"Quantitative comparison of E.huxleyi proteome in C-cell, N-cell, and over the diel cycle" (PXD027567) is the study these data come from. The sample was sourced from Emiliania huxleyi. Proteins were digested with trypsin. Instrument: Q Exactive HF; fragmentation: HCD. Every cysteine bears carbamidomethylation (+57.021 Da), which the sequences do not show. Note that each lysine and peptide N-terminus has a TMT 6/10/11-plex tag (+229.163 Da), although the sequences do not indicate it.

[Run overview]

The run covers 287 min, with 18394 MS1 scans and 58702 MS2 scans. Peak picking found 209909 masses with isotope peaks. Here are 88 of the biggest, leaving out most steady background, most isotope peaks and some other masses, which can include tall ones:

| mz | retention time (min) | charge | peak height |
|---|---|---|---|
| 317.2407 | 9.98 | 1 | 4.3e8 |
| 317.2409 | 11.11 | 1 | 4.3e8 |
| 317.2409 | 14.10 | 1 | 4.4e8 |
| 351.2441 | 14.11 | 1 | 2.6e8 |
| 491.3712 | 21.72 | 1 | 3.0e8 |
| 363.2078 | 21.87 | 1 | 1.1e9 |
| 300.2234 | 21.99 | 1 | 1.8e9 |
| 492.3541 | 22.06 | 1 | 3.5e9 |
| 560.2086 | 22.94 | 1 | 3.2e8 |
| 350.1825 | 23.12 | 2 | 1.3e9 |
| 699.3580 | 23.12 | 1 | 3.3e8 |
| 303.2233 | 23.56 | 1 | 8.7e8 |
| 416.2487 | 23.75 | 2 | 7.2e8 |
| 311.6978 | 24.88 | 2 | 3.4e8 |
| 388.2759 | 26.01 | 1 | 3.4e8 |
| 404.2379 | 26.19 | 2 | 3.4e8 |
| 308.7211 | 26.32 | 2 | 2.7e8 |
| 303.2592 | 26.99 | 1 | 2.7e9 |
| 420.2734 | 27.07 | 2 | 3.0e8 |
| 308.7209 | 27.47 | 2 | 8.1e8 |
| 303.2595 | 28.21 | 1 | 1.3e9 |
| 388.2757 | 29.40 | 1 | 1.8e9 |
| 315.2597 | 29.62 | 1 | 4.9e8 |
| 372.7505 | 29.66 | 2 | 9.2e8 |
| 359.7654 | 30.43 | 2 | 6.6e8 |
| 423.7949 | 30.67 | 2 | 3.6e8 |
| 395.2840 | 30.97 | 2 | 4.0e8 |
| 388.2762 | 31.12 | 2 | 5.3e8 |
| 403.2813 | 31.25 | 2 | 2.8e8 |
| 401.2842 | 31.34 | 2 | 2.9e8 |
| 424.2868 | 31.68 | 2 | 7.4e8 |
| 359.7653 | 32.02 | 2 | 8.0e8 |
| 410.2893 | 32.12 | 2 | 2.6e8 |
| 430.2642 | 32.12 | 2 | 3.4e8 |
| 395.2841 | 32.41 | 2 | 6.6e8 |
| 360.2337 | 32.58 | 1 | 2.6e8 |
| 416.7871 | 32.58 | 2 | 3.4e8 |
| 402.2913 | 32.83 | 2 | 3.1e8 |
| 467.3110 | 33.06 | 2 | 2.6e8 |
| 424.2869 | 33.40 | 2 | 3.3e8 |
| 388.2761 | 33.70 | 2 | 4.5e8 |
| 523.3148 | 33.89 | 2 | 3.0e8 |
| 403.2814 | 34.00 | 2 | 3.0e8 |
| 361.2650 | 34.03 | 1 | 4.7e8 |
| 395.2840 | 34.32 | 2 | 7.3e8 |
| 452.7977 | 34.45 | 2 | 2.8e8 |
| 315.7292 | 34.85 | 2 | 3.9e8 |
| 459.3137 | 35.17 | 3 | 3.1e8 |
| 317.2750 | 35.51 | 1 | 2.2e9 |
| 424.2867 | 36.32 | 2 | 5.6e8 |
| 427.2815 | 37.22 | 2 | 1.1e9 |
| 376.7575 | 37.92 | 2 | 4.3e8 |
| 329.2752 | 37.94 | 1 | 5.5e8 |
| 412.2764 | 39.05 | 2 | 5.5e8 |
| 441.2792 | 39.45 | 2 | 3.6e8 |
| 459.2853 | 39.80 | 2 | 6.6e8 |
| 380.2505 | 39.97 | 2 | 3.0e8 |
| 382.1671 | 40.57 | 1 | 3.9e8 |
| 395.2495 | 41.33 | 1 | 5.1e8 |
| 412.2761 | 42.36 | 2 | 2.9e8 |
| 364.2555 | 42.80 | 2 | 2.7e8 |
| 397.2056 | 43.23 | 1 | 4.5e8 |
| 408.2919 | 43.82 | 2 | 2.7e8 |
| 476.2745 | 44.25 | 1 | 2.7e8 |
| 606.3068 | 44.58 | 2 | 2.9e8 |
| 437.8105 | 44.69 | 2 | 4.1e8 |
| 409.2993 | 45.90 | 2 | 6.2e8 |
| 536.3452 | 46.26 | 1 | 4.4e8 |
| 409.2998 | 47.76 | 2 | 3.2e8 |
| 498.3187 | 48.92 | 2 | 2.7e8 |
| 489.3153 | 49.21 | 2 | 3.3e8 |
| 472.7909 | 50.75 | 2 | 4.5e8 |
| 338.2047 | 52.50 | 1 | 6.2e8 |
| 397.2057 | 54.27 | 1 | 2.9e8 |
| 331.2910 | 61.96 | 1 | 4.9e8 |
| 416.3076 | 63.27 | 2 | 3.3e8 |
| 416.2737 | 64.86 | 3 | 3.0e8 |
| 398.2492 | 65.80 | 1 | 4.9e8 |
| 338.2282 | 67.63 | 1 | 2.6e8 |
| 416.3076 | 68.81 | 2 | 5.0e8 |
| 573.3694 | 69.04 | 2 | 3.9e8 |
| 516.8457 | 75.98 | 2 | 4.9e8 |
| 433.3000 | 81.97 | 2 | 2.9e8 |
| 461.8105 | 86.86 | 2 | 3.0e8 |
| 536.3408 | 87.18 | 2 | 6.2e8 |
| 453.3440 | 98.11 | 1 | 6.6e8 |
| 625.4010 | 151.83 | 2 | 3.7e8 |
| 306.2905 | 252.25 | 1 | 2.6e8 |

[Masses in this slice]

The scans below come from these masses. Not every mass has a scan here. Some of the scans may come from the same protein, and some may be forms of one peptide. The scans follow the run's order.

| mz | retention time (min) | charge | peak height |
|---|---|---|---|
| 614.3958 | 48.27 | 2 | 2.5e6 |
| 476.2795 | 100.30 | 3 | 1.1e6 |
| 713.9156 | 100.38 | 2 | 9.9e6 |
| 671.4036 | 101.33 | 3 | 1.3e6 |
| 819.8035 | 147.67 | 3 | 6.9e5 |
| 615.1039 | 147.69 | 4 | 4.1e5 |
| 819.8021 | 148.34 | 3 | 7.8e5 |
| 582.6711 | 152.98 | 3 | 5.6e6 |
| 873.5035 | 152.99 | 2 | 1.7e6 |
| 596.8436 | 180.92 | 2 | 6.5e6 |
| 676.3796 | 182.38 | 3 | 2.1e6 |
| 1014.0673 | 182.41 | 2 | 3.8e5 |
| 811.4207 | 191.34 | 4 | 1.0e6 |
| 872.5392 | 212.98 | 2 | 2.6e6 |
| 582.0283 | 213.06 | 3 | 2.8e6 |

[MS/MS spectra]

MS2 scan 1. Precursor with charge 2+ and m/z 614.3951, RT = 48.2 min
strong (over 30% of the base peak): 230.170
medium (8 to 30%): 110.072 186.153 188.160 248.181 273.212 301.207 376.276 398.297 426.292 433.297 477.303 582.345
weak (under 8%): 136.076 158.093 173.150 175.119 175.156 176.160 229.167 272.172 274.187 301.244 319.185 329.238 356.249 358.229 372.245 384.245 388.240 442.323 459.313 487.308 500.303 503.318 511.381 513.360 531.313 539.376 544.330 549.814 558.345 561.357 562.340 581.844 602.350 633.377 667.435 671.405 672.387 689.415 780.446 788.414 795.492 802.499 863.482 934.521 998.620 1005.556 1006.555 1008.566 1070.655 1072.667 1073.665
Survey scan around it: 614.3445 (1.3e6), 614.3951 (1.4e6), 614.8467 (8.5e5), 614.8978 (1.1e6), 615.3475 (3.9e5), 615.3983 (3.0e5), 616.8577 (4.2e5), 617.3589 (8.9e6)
Candidate: PVIQQGK (near certain)
Explained peaks: 230.170 (intact tag), 376.276 (y1), 398.297 (a2), 426.292 (b2), 433.297 (y2), 511.381 (a3), 539.376 (b3), 544.330 (y3-NH3), 561.357 (y3), 667.435 (b4), 671.405 (y4-H2O), 672.387 (y4-NH3), 689.415 (y4), 795.492 (b5), 802.499 (y5)

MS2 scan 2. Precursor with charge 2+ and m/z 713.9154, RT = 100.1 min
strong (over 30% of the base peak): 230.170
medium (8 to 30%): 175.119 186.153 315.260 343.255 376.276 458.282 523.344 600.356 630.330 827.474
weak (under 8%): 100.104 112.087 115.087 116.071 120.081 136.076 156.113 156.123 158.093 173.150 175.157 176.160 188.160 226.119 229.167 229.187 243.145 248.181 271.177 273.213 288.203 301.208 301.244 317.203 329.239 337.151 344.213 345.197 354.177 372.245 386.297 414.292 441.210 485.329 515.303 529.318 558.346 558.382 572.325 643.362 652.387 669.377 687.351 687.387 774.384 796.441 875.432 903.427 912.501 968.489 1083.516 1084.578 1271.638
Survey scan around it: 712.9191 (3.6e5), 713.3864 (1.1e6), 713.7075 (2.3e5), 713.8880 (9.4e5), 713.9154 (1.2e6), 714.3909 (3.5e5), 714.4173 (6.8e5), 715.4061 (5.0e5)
Candidate: LAADSPQQVLR (near certain)
Explained peaks: 112.087 (R-NH3 immonium), 158.093 (y1-NH3), 175.119 (y1), 230.170 (intact tag), 271.177 (y2-NH3), 288.203 (y2), 315.260 (a1), 343.255 (b1), 354.177 (int(PQQ)), 386.297 (a2), 414.292 (b2), 441.210 (int(SPQQ)), 485.329 (b3), 600.356 (b4), 669.377 (b5-H2O), 687.387 (b5), 827.474 (y7), 912.501 (b7), 1084.578 (y10)

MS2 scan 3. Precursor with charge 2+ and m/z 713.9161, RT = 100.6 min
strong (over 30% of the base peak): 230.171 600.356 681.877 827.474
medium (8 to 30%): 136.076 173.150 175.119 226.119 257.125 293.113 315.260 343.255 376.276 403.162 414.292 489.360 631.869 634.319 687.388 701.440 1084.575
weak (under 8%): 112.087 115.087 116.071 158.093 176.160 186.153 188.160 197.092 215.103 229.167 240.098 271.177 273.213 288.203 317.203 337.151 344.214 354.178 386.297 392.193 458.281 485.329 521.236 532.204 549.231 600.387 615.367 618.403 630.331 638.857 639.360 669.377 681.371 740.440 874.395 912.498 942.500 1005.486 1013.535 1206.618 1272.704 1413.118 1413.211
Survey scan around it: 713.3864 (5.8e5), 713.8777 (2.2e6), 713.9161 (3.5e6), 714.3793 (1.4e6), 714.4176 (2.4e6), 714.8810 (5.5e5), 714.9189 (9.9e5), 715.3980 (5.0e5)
The same precursor as scan 2. The peaks in common include scan 2's b3, b4, b5, b7, y1, y2, y7 and y10.
Candidate: LAADSPQQVLR (near certain)
Explained peaks: 112.087 (R-NH3 immonium), 158.093 (y1-NH3), 175.119 (y1), 230.171 (intact tag), 271.177 (y2-NH3), 288.203 (y2), 315.260 (a1), 343.255 (b1), 354.178 (int(PQQ)), 386.297 (a2), 414.292 (b2), 485.329 (b3), 600.356 (b4), 669.377 (b5-H2O), 687.388 (b5), 740.440 (y6), 827.474 (y7), 912.498 (b7), 942.500 (y8), 1013.535 (y9), 1084.575 (y10)

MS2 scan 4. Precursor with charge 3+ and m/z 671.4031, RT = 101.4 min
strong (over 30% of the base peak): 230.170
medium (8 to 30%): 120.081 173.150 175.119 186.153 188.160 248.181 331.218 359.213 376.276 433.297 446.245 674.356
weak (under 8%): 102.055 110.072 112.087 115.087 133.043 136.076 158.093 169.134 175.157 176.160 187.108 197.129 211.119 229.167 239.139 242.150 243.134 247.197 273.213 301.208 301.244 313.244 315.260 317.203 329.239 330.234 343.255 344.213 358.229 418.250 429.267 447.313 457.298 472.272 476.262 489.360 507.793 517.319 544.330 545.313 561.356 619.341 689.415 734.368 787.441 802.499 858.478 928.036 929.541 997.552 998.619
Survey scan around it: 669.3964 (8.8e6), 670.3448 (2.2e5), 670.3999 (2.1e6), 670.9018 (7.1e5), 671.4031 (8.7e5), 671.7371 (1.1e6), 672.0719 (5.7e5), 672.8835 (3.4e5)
Compared with scan 1, this peptide measures about 784.41 Da heavier. The peaks in common include that scan's y1, y2, y3, y4 and y5.
Candidate: ESVELARPVIQQGK (near certain)
Explained peaks: 102.055 (E immonium), 112.087 (R-NH3 immonium), 230.170 (intact tag), 331.218 (a1), 359.213 (b1), 376.276 (y1), 418.250 (a2), 433.297 (y2), 446.245 (b2), 507.793 (b7^2+), 517.319 (a3), 544.330 (y3-NH3), 545.313 (b3), 561.356 (y3), 674.356 (b4), 689.415 (y4), 787.441 (b5), 802.499 (y5), 858.478 (b6), 997.552 (b7-NH3), 998.619 (y7)

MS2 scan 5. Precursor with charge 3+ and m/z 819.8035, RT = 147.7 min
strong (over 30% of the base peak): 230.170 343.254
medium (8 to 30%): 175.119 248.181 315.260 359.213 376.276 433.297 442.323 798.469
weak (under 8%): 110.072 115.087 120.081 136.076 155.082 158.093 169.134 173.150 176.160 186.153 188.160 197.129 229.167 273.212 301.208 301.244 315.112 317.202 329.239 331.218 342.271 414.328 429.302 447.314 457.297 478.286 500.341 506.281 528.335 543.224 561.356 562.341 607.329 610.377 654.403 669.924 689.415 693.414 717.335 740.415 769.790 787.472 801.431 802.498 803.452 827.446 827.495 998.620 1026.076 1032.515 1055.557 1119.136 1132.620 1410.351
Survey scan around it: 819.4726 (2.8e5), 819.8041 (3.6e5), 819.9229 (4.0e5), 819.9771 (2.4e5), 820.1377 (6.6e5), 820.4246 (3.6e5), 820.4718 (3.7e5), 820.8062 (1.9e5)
Compared with scan 4, this peptide measures about 445.20 Da heavier. Recurring here: that scan's y1, y2, y3, y4, y5 and y7.
Candidate: LNAM[Oxidation]ESVELARPVIQQGK (near certain)
Explained peaks: 230.170 (intact tag), 315.260 (a1), 343.254 (b1), 376.276 (y1), 429.302 (a2), 433.297 (y2), 457.297 (b2), 500.341 (a3), 528.335 (b3), 561.356 (y3), 669.924 (y10^2+), 689.415 (y4), 740.415 (b5-CH4SO), 798.469 (precursor-CH4SO^3+), 802.498 (y5), 827.446 (b6-CH4SO), 827.495 (y13^2+), 998.620 (y7), 1055.557 (b8-CH4SO)

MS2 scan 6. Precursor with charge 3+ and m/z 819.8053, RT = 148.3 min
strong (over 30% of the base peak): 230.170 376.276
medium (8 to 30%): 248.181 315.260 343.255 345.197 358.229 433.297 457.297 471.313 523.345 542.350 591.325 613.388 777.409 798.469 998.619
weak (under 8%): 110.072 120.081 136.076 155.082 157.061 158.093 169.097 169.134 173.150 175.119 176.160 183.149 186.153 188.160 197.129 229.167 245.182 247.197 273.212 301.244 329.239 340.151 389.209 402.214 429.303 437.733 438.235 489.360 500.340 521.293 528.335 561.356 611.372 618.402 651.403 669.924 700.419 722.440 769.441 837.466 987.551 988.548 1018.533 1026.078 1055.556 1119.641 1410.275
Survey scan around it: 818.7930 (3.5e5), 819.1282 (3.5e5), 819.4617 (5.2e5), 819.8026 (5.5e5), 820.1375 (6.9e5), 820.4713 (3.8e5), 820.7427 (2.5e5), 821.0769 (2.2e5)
Same precursor as scan 5. Shared peaks include scan 5's b1, b2, b3, y1, y2, y3, y7 and y10^2+.
Candidate: LNAM[Oxidation]ESVELARPVIQQGK (near certain)
Explained peaks: 230.170 (intact tag), 315.260 (a1), 343.255 (b1), 376.276 (y1), 429.303 (a2), 433.297 (y2), 457.297 (b2), 500.340 (a3), 528.335 (b3), 561.356 (y3), 611.372 (b4-CH4SO), 613.388 (y9^2+), 669.924 (y10^2+), 798.469 (precursor-CH4SO^3+), 998.619 (y7), 1055.556 (b8-CH4SO)

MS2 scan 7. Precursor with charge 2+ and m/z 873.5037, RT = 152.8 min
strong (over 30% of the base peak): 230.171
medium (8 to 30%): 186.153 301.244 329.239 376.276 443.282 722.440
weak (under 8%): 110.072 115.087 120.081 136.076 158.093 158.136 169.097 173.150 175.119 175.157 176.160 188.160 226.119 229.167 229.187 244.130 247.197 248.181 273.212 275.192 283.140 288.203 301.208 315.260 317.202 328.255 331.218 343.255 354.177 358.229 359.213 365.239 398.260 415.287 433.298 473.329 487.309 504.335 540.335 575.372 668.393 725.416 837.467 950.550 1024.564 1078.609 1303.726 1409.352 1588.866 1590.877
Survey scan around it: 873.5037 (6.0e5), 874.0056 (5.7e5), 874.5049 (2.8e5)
Candidate: VNPQGALDFAQK (near certain)
Explained peaks: 120.081 (F immonium), 230.171 (intact tag), 283.140 (int(PQG)), 301.244 (a1), 329.239 (b1), 354.177 (int(PQGA)), 376.276 (y1), 415.287 (a2), 443.282 (b2), 487.309 (y2-NH3), 504.335 (y2), 540.335 (b3), 575.372 (y3), 668.393 (b4), 722.440 (y4), 725.416 (b5), 837.467 (y5), 950.550 (y6), 1024.564 (b8), 1078.609 (y8), 1303.726 (y10)

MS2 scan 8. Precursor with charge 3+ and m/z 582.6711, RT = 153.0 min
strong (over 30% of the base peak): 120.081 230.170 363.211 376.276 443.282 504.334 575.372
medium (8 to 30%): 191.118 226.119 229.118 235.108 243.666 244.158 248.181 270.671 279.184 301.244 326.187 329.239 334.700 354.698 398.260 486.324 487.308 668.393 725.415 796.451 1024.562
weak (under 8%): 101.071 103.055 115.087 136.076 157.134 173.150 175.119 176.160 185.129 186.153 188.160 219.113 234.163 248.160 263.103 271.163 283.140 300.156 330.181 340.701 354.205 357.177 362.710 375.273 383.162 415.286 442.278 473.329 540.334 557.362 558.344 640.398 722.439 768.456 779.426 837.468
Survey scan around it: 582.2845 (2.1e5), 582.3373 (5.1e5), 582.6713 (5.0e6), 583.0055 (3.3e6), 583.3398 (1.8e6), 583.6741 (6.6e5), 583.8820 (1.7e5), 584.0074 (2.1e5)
The same neutral mass as scan 7, at another charge and at about the same time. Recurring here: scan 7's b4, b5, b8, y1, y2, y3, y4 and y5.
Candidate: VNPQGALDFAQK (near certain)
Explained peaks: 101.071 (Q immonium), 120.081 (F immonium), 157.134 (int(AL-CO)), 185.129 (int(AL)), 191.118 (int(FA-CO)), 219.113 (int(FA)), 226.119 (int(PQ)), 229.118 (int(LD)), 230.170 (intact tag), 235.108 (int(DF-CO)), 244.158 (y2-NH3^2+), 263.103 (int(DF)), 283.140 (int(PQG)), 300.156 (int(ALD)), 301.244 (a1), 329.239 (b1), 357.177 (int(GALD)), 376.276 (y1), 415.286 (a2), 443.282 (b2), 486.324 (y2-H2O), 487.308 (y2-NH3), 504.334 (y2), 540.334 (b3), 557.362 (y3-H2O), 558.344 (y3-NH3), 575.372 (y3), 640.398 (a4), 668.393 (b4), 722.439 (y4), 725.415 (b5), 768.456 (a6), 779.426 (b6-NH3), 796.451 (b6), 837.468 (y5), 1024.562 (b8)

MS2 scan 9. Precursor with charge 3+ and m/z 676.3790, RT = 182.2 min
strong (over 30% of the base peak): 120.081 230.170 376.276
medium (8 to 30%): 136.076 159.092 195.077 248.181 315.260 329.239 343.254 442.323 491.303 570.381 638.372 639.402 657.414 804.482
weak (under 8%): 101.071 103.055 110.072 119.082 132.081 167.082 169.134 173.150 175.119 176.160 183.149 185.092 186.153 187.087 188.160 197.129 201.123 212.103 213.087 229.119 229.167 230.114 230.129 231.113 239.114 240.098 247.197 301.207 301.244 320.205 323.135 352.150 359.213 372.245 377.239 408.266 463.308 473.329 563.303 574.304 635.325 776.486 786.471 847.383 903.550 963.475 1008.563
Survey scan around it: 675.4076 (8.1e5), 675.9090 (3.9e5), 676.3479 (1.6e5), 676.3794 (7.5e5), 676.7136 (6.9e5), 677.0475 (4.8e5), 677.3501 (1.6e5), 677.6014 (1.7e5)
Candidate: VIQSFVETQQFDK (near certain)
Explained peaks: 101.071 (Q immonium), 120.081 (F immonium), 201.123 (int(VE-CO)), 212.103 (int(TQ-H2O)), 229.119 (int(VE)), 230.114 (int(TQ)), 230.170 (intact tag), 301.244 (a1), 329.239 (b1), 376.276 (y1), 442.323 (b2), 491.303 (y2), 570.381 (b3), 638.372 (y3), 639.402 (b4-H2O), 657.414 (b4), 776.486 (a5), 786.471 (b5-H2O), 804.482 (b5), 903.550 (b6)

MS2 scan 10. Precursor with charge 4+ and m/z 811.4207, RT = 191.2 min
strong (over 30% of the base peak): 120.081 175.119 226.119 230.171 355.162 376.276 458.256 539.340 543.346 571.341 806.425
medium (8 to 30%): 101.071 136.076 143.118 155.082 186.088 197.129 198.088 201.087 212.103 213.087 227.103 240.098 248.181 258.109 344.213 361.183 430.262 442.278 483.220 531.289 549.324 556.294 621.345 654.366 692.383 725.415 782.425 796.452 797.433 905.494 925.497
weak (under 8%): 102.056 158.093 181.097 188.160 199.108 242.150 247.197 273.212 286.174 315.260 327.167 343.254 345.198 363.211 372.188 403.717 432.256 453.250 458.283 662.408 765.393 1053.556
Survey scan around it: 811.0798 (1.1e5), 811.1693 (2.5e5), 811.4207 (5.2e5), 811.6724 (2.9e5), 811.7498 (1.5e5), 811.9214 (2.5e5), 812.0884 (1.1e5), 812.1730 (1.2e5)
Candidate: NNLPGAEQLFGQQFNQLM[Oxidation]NAQDYK (very likely)
Explained peaks: 101.071 (Q immonium), 102.056 (E immonium), 120.081 (F immonium), 136.076 (Y immonium), 155.082 (int(PG)), 158.093 (int(GQ-CO)), 186.088 (int(GQ)), 201.087 (int(AE)), 226.119 (int(PGA)), 230.171 (intact tag), 240.098 (int(EQ-H2O)), 242.150 (int(QL)), 258.109 (int(EQ)), 344.213 (b1), 355.162 (int(PGAE)), 376.276 (y1), 430.262 (a2), 458.256 (b2), 483.220 (int(PGAEQ)), 539.340 (y2), 543.346 (a3), 571.341 (b3), 654.366 (y3), 725.415 (b5), 765.393 (y4-NH3), 782.425 (y4), 796.452 (b6), 925.497 (b7), 1053.556 (b8)

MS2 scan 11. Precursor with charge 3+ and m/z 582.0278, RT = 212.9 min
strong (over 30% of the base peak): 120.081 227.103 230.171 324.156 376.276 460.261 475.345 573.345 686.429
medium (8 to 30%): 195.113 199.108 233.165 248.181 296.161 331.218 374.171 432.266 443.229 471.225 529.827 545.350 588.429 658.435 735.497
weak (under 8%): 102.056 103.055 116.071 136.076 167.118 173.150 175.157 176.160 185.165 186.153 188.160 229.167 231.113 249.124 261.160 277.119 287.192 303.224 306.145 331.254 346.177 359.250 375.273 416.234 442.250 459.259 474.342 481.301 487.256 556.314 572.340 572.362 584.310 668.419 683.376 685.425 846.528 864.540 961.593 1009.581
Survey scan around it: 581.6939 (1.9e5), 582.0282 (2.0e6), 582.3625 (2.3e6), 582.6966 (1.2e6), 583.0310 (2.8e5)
Candidate: TELIPPEFLVK (near certain)
Explained peaks: 102.056 (E immonium), 120.081 (F immonium), 167.118 (int(PP-CO)), 195.113 (int(PP)), 199.108 (int(PE-CO)), 227.103 (int(PE)), 230.171 (intact tag), 233.165 (int(FL-CO)), 249.124 (int(EF-CO)), 261.160 (int(FL)), 277.119 (int(EF)), 303.224 (a1), 306.145 (int(PPE-H2O)), 324.156 (int(PPE)), 331.218 (b1), 359.250 (y1-NH3), 374.171 (int(PEF)), 376.276 (y1), 432.266 (a2), 442.250 (b2-H2O), 460.261 (b2), 471.225 (int(PPEF)), 475.345 (y2), 481.301 (y6^2+), 487.256 (int(PEFL)), 529.827 (y7^2+), 545.350 (a3), 573.345 (b3), 584.310 (int(PPEFL)), 588.429 (y3), 658.435 (a4), 668.419 (b4-H2O), 683.376 (int(PPEFLV)), 686.429 (b4), 735.497 (y4), 846.528 (y5-H2O), 864.540 (y5), 961.593 (y6), 1009.581 (b7)

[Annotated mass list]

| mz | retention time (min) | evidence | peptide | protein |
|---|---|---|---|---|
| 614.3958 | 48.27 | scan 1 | PVIQQGK | Clathrin heavy chain linker core motif domain-containing protein (A0A7S3SR03) |
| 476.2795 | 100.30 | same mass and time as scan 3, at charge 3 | LAADSPQQVLR | Clathrin heavy chain linker core motif domain-containing protein (A0A7S3SR03) |
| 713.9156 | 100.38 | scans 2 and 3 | LAADSPQQVLR | Clathrin heavy chain linker core motif domain-containing protein (A0A7S3SR03) |
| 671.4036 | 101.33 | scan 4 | ESVELARPVIQQGK | Clathrin heavy chain linker core motif domain-containing protein (A0A7S3SR03) |
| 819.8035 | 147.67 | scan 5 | LNAM[Oxidation]ESVELARPVIQQGK | Clathrin heavy chain linker core motif domain-containing protein (A0A7S3SR03) |
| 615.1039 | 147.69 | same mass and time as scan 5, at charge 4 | LNAM[Oxidation]ESVELARPVIQQGK | Clathrin heavy chain linker core motif domain-containing protein (A0A7S3SR03) |
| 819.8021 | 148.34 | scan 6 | LNAM[Oxidation]ESVELARPVIQQGK | Clathrin heavy chain linker core motif domain-containing protein (A0A7S3SR03) |
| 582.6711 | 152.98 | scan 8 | VNPQGALDFAQK | Clathrin heavy chain linker core motif domain-containing protein (A0A7S3SR03) |
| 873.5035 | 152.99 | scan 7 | VNPQGALDFAQK | Clathrin heavy chain linker core motif domain-containing protein (A0A7S3SR03) |
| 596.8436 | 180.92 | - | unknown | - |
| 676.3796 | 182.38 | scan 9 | VIQSFVETQQFDK | Clathrin heavy chain linker core motif domain-containing protein (A0A7S3SR03) |
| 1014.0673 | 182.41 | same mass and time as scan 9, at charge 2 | VIQSFVETQQFDK | Clathrin heavy chain linker core motif domain-containing protein (A0A7S3SR03) |
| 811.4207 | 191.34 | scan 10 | NNLPGAEQLFGQQFNQLM[Oxidation]NAQDYK | Clathrin heavy chain linker core motif domain-containing protein (A0A7S3SR03) |
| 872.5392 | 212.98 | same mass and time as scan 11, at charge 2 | TELIPPEFLVK | Clathrin heavy chain linker core motif domain-containing protein (A0A7S3SR03) |
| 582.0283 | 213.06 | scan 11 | TELIPPEFLVK | Clathrin heavy chain linker core motif domain-containing protein (A0A7S3SR03) |

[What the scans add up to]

- Scans 1, 2, 3, 4, 5, 6, 7, 8, 9, 10 and 11: 8 peptides of Clathrin heavy chain linker core motif domain-containing protein (EHUX00137_LOCUS25316, A0A7S3SR03). These scans cover residues 388-411, 416-426, 460-477, 521-533, 557-568 and 676-686 of its 1713 residues.